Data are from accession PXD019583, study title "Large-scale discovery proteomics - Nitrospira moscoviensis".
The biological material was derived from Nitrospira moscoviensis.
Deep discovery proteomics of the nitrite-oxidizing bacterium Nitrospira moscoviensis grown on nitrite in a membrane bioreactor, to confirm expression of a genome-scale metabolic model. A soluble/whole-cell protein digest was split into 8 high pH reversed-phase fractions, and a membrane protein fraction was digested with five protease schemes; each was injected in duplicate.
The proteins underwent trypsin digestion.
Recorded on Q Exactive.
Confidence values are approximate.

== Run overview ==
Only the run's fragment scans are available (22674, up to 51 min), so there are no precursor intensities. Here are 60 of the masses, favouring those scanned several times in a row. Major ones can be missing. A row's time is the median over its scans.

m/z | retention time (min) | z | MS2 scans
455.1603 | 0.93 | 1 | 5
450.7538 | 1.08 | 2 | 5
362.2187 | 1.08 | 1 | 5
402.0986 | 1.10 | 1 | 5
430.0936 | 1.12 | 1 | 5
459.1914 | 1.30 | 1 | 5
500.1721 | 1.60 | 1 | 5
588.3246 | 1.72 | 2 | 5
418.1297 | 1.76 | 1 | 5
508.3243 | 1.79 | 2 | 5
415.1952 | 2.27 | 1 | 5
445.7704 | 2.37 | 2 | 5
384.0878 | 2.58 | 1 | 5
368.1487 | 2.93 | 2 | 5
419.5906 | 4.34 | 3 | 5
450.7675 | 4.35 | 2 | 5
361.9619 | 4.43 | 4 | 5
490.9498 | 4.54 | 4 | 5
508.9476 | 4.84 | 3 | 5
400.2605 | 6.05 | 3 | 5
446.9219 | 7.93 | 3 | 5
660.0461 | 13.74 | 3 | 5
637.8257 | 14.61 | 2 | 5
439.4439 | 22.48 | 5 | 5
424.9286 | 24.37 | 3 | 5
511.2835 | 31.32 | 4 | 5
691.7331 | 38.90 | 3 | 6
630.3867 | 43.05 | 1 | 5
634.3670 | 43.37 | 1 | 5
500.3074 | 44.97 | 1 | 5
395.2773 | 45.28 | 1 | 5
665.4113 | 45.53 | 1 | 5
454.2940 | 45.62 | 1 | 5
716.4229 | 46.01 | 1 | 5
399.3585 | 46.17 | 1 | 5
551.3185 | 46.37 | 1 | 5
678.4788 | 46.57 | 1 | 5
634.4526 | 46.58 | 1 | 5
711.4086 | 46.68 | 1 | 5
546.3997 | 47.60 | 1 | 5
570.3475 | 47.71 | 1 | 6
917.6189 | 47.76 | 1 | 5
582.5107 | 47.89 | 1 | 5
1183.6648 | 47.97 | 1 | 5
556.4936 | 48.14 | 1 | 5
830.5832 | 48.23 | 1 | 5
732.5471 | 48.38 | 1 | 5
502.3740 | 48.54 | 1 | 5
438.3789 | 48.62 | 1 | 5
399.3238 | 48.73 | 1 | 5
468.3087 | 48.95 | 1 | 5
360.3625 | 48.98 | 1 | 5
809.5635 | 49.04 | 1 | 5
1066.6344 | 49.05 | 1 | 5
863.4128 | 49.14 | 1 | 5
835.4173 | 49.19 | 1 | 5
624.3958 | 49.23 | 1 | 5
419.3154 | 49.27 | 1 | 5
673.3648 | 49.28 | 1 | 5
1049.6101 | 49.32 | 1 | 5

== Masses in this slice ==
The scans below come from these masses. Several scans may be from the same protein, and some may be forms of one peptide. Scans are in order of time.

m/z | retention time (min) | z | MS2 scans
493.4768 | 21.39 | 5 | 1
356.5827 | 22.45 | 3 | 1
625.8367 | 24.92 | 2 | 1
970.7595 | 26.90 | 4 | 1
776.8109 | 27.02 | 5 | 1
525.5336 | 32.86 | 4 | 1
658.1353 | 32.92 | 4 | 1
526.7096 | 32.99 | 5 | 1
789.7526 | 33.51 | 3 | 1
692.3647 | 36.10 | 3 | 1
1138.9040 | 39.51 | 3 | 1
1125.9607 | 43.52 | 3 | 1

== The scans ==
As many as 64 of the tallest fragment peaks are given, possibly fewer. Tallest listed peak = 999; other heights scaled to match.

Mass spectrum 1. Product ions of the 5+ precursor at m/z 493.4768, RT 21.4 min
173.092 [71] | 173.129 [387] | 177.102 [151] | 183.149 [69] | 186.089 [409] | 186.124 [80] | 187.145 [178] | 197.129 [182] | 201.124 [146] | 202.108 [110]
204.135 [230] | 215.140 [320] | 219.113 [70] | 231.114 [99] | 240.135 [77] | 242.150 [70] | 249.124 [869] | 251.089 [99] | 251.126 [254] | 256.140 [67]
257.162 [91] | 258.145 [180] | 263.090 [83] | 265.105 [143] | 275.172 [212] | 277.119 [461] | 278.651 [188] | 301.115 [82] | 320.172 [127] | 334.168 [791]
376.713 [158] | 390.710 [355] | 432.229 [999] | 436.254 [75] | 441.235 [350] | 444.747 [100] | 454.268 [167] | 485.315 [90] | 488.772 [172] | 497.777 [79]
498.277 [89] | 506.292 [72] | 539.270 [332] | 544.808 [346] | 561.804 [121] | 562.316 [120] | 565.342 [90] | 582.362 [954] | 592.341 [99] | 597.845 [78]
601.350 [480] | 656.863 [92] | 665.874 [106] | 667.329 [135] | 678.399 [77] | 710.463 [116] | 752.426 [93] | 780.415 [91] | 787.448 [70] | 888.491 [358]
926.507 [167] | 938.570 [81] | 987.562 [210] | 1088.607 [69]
Putative peptide: RTGSHQITIQFANADLKPPIQK (high)
From: Protein translocase subunit SecD (secD, A0A0K2GGE0)
Identified fragments: 257.162 is y2-H2O, 258.145 is y2-NH3, 275.172 is y2, 301.115 is internal-NAD, 334.168 is b6^2, 390.710 is b7^2, 432.229 is b8-H2O^2, 436.254 is internal-PPIQ, 441.235 is b8^2, 454.268 is internal-DLKP, 488.772 is b9-H2O^2, 497.777 is b9^2, 498.277 is b9^2 isotope, 539.270 is b5, 561.804 is b10^2, 565.342 is y5-NH3, 582.362 is y5, 597.845 is y11^2, 667.329 is b6, 710.463 is y6, 780.415 is b7, 938.570 is y8

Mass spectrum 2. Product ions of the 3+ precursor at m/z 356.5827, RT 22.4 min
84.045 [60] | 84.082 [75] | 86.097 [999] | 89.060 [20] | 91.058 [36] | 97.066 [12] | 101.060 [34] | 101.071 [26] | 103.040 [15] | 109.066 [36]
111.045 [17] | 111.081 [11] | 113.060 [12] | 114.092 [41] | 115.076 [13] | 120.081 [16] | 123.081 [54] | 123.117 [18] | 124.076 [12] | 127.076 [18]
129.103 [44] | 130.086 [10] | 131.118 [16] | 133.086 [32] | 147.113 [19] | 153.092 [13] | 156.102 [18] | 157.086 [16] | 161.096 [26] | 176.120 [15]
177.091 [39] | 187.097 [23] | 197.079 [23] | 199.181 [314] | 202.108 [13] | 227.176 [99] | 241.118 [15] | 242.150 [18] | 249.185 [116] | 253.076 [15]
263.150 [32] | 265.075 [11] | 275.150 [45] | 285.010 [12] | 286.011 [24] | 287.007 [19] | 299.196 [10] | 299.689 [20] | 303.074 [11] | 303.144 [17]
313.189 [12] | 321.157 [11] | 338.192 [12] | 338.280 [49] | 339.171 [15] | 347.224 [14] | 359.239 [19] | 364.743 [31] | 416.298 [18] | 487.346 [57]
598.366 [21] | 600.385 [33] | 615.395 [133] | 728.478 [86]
Putative peptide: LLILQALRK (high)
From: Uncharacterized protein (NITMOv2_1004, A0A0K2G8Z6)
Identified fragments: 84.045 is immonium Q-NH3, 84.082 is immonium K-NH3, 86.097 is immonium L/I, 101.071 is immonium Q, 129.103 is y1-H2O, 130.086 is y1-NH3, 147.113 is y1, 199.181 is a2, 227.176 is b2, 242.150 is internal-LQ, 299.689 is y5-NH3^2, 313.189 is internal-LQA, 364.743 is y6^2, 416.298 is y3, 598.366 is y5-NH3, 615.395 is y5, 728.478 is y6

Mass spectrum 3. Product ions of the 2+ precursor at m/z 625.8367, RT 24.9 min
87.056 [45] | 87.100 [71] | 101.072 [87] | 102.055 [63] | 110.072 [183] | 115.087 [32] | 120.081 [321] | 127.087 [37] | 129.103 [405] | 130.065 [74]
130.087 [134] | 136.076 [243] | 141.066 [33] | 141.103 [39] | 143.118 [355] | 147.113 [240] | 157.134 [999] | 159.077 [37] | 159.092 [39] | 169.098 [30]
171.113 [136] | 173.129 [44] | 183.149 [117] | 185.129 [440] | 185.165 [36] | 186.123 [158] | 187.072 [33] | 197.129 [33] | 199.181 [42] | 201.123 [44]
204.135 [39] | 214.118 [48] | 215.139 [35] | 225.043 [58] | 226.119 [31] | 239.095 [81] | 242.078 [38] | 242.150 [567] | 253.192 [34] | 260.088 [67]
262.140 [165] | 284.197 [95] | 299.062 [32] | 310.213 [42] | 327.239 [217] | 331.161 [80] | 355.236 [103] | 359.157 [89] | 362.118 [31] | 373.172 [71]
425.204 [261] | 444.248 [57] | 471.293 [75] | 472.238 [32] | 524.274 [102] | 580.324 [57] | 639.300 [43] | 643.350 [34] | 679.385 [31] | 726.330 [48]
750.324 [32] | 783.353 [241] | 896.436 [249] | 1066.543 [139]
Putative peptide: AIGILGSDVYDK (high)
From: Uncharacterized protein (NITMOv2_1004, A0A0K2G8Z6)
Identified fragments: 129.103 is y1-H2O, 130.087 is y1-NH3, 136.076 is immonium Y, 143.118 is internal-IG-CO, 147.113 is y1, 157.134 is a2, 171.113 is internal-IG, 185.129 is b2, 242.078 is internal-GSD-H2O, 242.150 is b3, 260.088 is internal-GSD, 262.140 is y2, 284.197 is internal-IGI, 327.239 is a4, 355.236 is b4, 359.157 is internal-GSDV, 373.172 is internal-LGSD, 425.204 is y3, 524.274 is y4, 639.300 is y5, 726.330 is y6, 783.353 is y7, 896.436 is y8, 1066.543 is y10

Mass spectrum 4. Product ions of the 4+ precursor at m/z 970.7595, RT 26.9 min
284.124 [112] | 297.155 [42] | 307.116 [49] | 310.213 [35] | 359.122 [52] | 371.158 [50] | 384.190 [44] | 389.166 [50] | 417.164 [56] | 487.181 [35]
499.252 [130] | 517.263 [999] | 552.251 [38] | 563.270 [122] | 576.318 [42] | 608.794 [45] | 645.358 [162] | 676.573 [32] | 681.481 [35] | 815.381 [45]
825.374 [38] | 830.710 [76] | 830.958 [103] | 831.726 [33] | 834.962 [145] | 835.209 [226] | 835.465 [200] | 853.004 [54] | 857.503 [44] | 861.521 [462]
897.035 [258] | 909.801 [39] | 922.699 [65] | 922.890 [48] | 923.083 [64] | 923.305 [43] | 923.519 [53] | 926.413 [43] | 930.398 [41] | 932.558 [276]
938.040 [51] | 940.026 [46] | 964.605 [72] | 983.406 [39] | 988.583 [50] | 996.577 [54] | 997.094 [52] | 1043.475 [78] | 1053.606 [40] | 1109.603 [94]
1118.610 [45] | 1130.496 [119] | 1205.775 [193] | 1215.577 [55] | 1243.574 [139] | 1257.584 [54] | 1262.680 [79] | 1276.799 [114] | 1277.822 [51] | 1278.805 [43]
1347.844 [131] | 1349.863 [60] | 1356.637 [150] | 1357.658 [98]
Putative peptide: VTNNSSGEHGFLLTADENQAAPTVLRAQVVLKPGESK isolated at M+2 (fairly high)
From: EfeO-type cupredoxin-like domain-containing protein (NITMOv2_4492, A0A0K2GIV1)
Identified fragments: 284.124 is internal-PGE, 297.155 is b3-H2O, 359.122 is internal-DEN, 371.158 is internal-PGES, 417.164 is internal-TADE, 487.181 is internal-DENQ, 499.252 is y5-H2O, 517.263 is y5, 645.358 is y6, 853.004 is y16-NH3^2, 857.503 is y8, 861.521 is y16^2, 897.035 is y17^2, 926.413 is b9, 932.558 is y18^2, 983.406 is b10, 996.577 is y19^2, 1043.475 is b20^2, 1053.606 is y20^2, 1109.603 is y21-NH3^2, 1130.496 is b11, 1215.577 is a12, 1243.574 is b12, 1356.637 is b13

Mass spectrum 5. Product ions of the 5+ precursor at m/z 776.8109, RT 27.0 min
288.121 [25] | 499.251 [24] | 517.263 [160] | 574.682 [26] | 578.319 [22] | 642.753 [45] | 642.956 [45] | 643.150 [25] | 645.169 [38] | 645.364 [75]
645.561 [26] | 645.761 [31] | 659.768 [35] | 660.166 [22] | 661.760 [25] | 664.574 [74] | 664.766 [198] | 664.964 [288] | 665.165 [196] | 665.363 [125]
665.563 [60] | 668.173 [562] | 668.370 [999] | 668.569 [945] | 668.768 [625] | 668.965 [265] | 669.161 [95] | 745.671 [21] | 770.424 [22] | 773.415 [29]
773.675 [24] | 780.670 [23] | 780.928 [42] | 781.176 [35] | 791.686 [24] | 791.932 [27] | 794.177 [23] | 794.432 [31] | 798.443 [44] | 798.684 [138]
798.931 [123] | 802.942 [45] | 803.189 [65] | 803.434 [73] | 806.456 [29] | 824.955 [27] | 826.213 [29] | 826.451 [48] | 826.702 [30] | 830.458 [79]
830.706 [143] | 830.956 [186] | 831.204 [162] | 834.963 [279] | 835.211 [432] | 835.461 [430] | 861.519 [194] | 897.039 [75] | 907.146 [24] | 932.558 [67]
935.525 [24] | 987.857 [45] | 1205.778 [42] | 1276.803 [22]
Putative peptide: VTNNSSGEHGFLLTADENQAAPTVLRAQVVLKPGESK isolated at M+2 (low)
From: EfeO-type cupredoxin-like domain-containing protein (NITMOv2_4492, A0A0K2GIV1), if the peptide is right
Identified fragments: 499.251 is y5-H2O, 517.263 is y5, 574.682 is y16^3, 645.364 is y6, 861.519 is y16^2, 897.039 is y17^2, 932.558 is y18^2

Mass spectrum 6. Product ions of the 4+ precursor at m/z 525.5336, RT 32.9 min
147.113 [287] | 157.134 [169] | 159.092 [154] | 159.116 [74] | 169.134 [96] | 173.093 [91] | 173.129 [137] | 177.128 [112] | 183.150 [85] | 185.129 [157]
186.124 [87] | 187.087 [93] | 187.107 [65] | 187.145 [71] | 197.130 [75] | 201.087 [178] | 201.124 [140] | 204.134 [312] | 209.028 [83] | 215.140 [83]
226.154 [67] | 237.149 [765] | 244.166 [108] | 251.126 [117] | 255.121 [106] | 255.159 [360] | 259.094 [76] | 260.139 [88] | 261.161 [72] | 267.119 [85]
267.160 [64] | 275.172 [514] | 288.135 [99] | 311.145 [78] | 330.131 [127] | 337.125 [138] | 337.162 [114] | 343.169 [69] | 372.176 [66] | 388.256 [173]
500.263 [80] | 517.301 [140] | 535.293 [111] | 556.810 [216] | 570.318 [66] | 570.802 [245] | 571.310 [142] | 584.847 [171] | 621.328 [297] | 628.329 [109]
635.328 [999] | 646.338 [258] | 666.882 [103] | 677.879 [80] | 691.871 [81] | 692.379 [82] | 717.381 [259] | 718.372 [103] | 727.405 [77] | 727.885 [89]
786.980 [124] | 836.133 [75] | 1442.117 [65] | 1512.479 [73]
Putative peptide: ARGAGSVARGWAELAEEIAGK (high)
From: Uncharacterized protein (NITMOv2_1004, A0A0K2G8Z6)
Identified fragments: 147.113 is y1, 157.134 is internal-LA-CO, 159.092 is immonium W, 173.093 is internal-AE-CO, 185.129 is internal-LA, 186.124 is y2-H2O, 187.107 is y2-NH3, 201.087 is internal-AE, 204.134 is y2, 259.094 is internal-EE, 267.160 is b3-H2O, 275.172 is y3, 330.131 is internal-AEE, 372.176 is internal-EEI, 388.256 is y4, 500.263 is b6, 517.301 is y5, 535.293 is b11^2, 570.802 is b12^2, 628.329 is y6-H2O, 635.328 is b13^2, 646.338 is y6, 691.871 is b14^2, 692.379 is b14^2 isotope, 717.381 is y7, 718.372 is b15-H2O^2

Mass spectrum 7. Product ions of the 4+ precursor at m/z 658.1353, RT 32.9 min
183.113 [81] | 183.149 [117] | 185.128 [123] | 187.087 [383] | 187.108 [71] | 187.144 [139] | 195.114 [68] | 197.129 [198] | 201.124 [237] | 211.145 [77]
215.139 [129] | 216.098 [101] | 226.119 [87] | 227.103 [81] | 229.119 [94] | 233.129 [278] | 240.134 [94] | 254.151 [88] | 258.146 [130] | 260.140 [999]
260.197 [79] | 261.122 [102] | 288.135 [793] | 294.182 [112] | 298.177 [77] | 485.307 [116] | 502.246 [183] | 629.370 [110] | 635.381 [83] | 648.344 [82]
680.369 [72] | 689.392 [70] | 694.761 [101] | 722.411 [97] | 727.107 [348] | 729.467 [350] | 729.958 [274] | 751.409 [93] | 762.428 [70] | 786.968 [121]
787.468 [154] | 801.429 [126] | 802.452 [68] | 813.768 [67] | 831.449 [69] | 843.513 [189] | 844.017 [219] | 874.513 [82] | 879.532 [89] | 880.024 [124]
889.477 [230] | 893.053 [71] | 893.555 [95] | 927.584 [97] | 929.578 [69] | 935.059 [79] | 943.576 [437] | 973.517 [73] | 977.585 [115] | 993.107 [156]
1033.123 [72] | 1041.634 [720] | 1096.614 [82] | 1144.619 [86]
Putative peptide: TWYPPVTVIDFKVRPGRPFLIK (high)
From: EfeO-type cupredoxin-like domain-containing protein (NITMOv2_4492, A0A0K2GIV1)
Identified fragments: 183.113 is internal-VT-H2O, 187.144 is y3^2, 195.114 is internal-PP, 197.129 is internal-PV, 201.124 is internal-VT, 229.119 is internal-ID, 233.129 is internal-YP-CO, 260.140 is a2, 260.197 is y2, 261.122 is internal-YP, 288.135 is b2, 294.182 is internal-PPV, 298.177 is internal-PVT, 694.761 is y18^3, 727.107 is y19^3, 729.467 is y12^2, 786.968 is y13^2, 787.468 is y13^2 isotope, 843.513 is y14^2, 844.017 is y14^2 isotope, 893.053 is y15^2, 893.555 is y15^2 isotope, 927.584 is y8, 935.059 is y16-NH3^2, 943.576 is y16^2, 993.107 is y17^2, 1033.123 is y18-NH3^2, 1041.634 is y18^2

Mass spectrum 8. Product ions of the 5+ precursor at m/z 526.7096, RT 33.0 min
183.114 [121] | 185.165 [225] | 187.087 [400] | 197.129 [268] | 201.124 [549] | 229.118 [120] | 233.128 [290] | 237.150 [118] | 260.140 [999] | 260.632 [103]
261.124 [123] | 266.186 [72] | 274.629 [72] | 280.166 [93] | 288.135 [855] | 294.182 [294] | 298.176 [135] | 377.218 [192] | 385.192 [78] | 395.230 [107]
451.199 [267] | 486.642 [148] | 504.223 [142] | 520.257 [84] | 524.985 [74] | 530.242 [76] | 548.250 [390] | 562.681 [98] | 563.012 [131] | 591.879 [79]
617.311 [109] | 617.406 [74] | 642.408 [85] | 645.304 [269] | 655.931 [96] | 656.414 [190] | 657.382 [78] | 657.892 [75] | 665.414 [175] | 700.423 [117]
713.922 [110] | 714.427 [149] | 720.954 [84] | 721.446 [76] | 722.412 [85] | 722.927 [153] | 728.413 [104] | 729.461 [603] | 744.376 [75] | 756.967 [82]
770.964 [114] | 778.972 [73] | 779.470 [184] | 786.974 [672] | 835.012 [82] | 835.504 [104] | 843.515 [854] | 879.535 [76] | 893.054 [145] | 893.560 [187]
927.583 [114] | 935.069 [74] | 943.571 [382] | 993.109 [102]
Same neutral mass as scan 7, in a different charge state and at about the same time. The peaks in common include scan 7's b2, y8, y12^2, y13^2, y14^2, y15^2, y16^2 and y17^2.
Putative peptide: TWYPPVTVIDFKVRPGRPFLIK (high)
From: EfeO-type cupredoxin-like domain-containing protein (NITMOv2_4492, A0A0K2GIV1)
Identified fragments: 183.114 is internal-VT-H2O, 197.129 is internal-PV, 201.124 is internal-VT, 229.118 is internal-ID, 233.128 is internal-YP-CO, 260.140 is a2, 261.124 is internal-YP, 280.166 is internal-PVT-H2O, 288.135 is b2, 294.182 is internal-PPV, 298.176 is internal-PVT, 395.230 is internal-PPVT, 451.199 is b3, 486.642 is y12^3, 520.257 is a4, 524.985 is y13^3, 530.242 is b4-H2O, 548.250 is b4, 562.681 is y14^3, 563.012 is y14^3 isotope, 591.879 is y10^2, 617.311 is a5, 617.406 is y5, 645.304 is b5, 655.931 is y11^2, 720.954 is y12-NH3^2, 729.461 is y12^2, 744.376 is b6, 786.974 is y13^2, 835.012 is y14-NH3^2, 843.515 is y14^2, 893.054 is y15^2, 893.560 is y15^2 isotope, 927.583 is y8, 935.069 is y16-NH3^2, 943.571 is y16^2, 993.109 is y17^2

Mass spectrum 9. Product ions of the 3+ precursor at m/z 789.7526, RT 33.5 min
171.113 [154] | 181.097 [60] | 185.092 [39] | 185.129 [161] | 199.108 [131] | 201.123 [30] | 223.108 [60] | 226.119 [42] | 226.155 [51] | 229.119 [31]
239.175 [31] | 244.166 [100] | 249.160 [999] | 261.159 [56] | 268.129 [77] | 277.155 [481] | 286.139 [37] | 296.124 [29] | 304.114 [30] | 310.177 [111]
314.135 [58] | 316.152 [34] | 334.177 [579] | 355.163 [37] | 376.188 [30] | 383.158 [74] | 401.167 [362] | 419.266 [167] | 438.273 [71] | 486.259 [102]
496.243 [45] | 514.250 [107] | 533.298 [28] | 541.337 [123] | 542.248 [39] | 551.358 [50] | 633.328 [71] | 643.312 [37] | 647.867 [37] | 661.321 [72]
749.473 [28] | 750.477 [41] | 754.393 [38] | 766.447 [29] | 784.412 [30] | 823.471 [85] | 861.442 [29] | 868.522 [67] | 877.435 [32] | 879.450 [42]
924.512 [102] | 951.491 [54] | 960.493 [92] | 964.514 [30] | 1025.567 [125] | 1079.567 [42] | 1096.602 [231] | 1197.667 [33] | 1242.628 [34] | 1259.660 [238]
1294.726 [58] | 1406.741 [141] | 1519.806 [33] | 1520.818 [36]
Putative peptide: YIGIPTSDLFYATTGNTLKYK isolated at M+1 (high)
From: EfeO-type cupredoxin-like domain-containing protein (NITMOv2_4492, A0A0K2GIV1)
Identified fragments: 171.113 is internal-IG, 181.097 is internal-PT-H2O, 199.108 is internal-PT, 201.123 is internal-DL-CO, 229.119 is internal-DL, 249.160 is a2, 261.159 is internal-LF, 268.129 is internal-PTS-H2O, 277.155 is b2, 286.139 is internal-PTS, 304.114 is internal-TSD, 310.177 is y2, 316.152 is internal-SDL, 334.177 is b3, 376.188 is internal-DLF, 401.167 is internal-PTSD, 438.273 is y3, 514.250 is internal-PTSDL, 551.358 is y4, 661.321 is internal-PTSDLF, 766.447 is y6, 823.471 is y7, 861.442 is y15^2, 924.512 is y8, 951.491 is y17-H2O^2, 960.493 is b9, 1025.567 is y9, 1079.567 is y10-NH3, 1096.602 is y10, 1242.628 is y11-NH3, 1259.660 is y11, 1406.741 is y12, 1519.806 is y13, 1520.818 is y13 isotope

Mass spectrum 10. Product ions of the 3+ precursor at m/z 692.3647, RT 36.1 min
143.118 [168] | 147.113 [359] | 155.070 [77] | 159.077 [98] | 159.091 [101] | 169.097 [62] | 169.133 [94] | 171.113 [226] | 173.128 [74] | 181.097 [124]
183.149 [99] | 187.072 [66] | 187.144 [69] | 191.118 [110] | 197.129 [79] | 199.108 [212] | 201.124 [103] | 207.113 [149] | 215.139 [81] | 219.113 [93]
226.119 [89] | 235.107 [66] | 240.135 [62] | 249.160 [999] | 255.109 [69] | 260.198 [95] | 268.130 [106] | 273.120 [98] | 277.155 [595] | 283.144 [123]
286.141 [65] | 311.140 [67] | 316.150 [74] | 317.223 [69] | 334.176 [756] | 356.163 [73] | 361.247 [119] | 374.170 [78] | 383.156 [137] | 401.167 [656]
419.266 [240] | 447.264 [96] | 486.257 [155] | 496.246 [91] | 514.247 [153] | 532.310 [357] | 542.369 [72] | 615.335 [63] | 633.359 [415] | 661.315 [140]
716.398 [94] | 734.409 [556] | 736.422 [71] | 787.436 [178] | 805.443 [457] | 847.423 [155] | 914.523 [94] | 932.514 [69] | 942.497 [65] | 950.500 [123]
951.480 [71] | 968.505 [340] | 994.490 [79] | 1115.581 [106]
Putative peptide: YIGIPTSDLFYATTGNTLK (high)
From: EfeO-type cupredoxin-like domain-containing protein (NITMOv2_4492, A0A0K2GIV1)
Identified fragments: 143.118 is internal-IG-CO, 147.113 is y1, 159.077 is internal-TG, 171.113 is internal-IG, 181.097 is internal-PT-H2O, 187.144 is internal-TL-CO, 197.129 is internal-TL-H2O, 199.108 is internal-PT, 207.113 is internal-YA-CO, 215.139 is internal-TL, 235.107 is internal-YA, 249.160 is a2, 255.109 is internal-TGN-H2O, 260.198 is y2, 268.130 is internal-PTS-H2O, 273.120 is internal-TGN, 277.155 is b2, 283.144 is internal-FY-CO, 286.141 is internal-PTS, 311.140 is internal-FY, 316.150 is internal-SDL, 334.176 is b3, 361.247 is y3, 374.170 is internal-TTGN, 401.167 is internal-PTSD, 419.266 is a4, 447.264 is b4, 532.310 is y5, 633.359 is y6, 716.398 is y7-H2O, 734.409 is y7, 787.436 is y8-H2O, 805.443 is y8, 847.423 is b8, 942.497 is b9-H2O, 950.500 is y9-H2O, 951.480 is y9-NH3, 968.505 is y9, 1115.581 is y10

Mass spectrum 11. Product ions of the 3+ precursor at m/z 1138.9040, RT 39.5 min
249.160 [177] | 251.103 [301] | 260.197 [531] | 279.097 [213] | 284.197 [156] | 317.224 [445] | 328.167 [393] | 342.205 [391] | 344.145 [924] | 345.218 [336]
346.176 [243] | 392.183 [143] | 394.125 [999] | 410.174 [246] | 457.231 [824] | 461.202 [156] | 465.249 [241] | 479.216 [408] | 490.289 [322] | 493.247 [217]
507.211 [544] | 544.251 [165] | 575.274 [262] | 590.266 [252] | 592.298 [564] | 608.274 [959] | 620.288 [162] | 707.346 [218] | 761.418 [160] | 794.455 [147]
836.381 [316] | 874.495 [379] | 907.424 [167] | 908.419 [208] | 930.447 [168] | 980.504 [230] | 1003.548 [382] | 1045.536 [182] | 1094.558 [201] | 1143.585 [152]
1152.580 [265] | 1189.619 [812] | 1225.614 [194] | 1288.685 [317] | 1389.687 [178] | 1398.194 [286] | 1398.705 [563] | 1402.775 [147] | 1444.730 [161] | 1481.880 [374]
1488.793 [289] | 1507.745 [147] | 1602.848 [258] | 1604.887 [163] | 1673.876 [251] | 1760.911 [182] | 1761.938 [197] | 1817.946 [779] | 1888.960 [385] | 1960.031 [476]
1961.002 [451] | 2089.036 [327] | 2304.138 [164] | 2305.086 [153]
Putative peptide: LLDDYPTFFDVEAAGSANSLVWELRDTEIK (high)
From: Protein translocase subunit SecD (secD, A0A0K2GGE0)
Identified fragments: 251.103 is internal-DY-CO, 260.197 is y2, 279.097 is internal-DY, 328.167 is internal-PTF-H2O, 342.205 is b3, 344.145 is internal-LDD, 346.176 is internal-PTF, 394.125 is internal-DDY, 457.231 is b4, 490.289 is y4, 507.211 is internal-LDDY, 592.298 is a5, 608.274 is internal-PTFFD, 620.288 is b5, 761.418 is y6, 874.495 is y7, 980.504 is y18^2, 1003.548 is y8, 1094.558 is y20^2, 1143.585 is y21-NH3^2, 1189.619 is y9, 1225.614 is y22^2, 1288.685 is y10, 1389.687 is y25-NH3^2, 1398.194 is y25^2, 1398.705 is y25^2 isotope, 1488.793 is y12, 1602.848 is y13, 1673.876 is y14, 1760.911 is y15, 1817.946 is y16, 1888.960 is y17, 1960.031 is y18, 2089.036 is y19

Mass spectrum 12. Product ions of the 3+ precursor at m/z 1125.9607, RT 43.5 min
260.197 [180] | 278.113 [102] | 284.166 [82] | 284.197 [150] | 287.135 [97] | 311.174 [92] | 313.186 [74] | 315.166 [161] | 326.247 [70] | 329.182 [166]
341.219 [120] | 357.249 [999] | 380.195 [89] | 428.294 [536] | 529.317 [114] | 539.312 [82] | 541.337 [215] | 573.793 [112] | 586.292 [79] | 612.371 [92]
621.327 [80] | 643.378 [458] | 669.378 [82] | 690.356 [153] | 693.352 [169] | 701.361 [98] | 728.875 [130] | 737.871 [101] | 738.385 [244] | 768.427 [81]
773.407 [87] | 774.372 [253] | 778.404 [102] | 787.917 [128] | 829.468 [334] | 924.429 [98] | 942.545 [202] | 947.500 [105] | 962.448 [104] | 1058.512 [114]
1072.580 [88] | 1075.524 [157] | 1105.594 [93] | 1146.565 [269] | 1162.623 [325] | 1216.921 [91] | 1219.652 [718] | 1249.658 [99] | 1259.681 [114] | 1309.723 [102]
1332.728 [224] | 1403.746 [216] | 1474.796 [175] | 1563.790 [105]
Putative peptide: STNDKDLSTLALSGAVILVAALGGYLWSQAPLK isolated at M+3 (high)
From: Uncharacterized protein (NITMOv2_1004, A0A0K2G8Z6)
Identified fragments: 260.197 is y2, 278.113 is internal-GGY, 284.197 is internal-AVI, 287.135 is internal-SQA, 313.186 is y6-H2O^2, 315.166 is internal-SGAV, 329.182 is internal-ALSG, 341.219 is internal-GAVI, 357.249 is y3, 428.294 is y4, 539.312 is y5-NH3, 573.793 is b11^2, 621.327 is b12-H2O^2, 643.378 is y6, 693.352 is b14-H2O^2, 728.875 is b15-H2O^2, 737.871 is b15^2, 774.372 is b7, 778.404 is b16-H2O^2, 829.468 is y7, 942.545 is y8, 962.448 is b9, 1058.512 is b10-NH3, 1075.524 is b10, 1105.594 is y9, 1146.565 is b11, 1162.623 is y10, 1219.652 is y11, 1332.728 is y12, 1403.746 is y13, 1474.796 is y14

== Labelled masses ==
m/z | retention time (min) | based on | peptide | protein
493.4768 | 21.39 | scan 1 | RTGSHQITIQFANADLKPPIQK | secD
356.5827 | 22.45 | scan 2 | LLILQALRK | Uncharacterized protein (A0A0K2G8Z6)
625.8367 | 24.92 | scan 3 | AIGILGSDVYDK | Uncharacterized protein (A0A0K2G8Z6)
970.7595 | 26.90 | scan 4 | VTNNSSGEHGFLLTADENQAAPTVLRAQVVLKPGESK isolated at M+2 | EfeO-type cupredoxin-like domain-containing protein (A0A0K2GIV1)
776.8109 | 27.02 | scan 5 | VTNNSSGEHGFLLTADENQAAPTVLRAQVVLKPGESK isolated at M+2 (uncertain) | EfeO-type cupredoxin-like domain-containing protein (A0A0K2GIV1), if the peptide is right
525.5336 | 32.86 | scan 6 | ARGAGSVARGWAELAEEIAGK | Uncharacterized protein (A0A0K2G8Z6)
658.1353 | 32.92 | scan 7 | TWYPPVTVIDFKVRPGRPFLIK | EfeO-type cupredoxin-like domain-containing protein (A0A0K2GIV1)
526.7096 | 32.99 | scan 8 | TWYPPVTVIDFKVRPGRPFLIK | EfeO-type cupredoxin-like domain-containing protein (A0A0K2GIV1)
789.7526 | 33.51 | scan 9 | YIGIPTSDLFYATTGNTLKYK isolated at M+1 | EfeO-type cupredoxin-like domain-containing protein (A0A0K2GIV1)
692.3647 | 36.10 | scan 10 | YIGIPTSDLFYATTGNTLK | EfeO-type cupredoxin-like domain-containing protein (A0A0K2GIV1)
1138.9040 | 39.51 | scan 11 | LLDDYPTFFDVEAAGSANSLVWELRDTEIK | secD
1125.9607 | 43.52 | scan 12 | STNDKDLSTLALSGAVILVAALGGYLWSQAPLK isolated at M+3 | Uncharacterized protein (A0A0K2G8Z6)

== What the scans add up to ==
- Scans 1 and 11: 2 peptides of Protein translocase subunit SecD (secD, A0A0K2GGE0). These scans cover residues 95-146 of its 547 residues.
- Scans 2, 3, 6 and 12: 4 peptides of Uncharacterized protein (NITMOv2_1004, A0A0K2G8Z6). These scans cover residues 2-34, 75-95 and 475-495 of its 1050 residues.
- Scans 4, 7, 8, 9 and 10: 4 peptides of EfeO-type cupredoxin-like domain-containing protein (NITMOv2_4492, A0A0K2GIV1). These scans cover residues 64-143 of its 159 residues. Scan 5 may belong here too.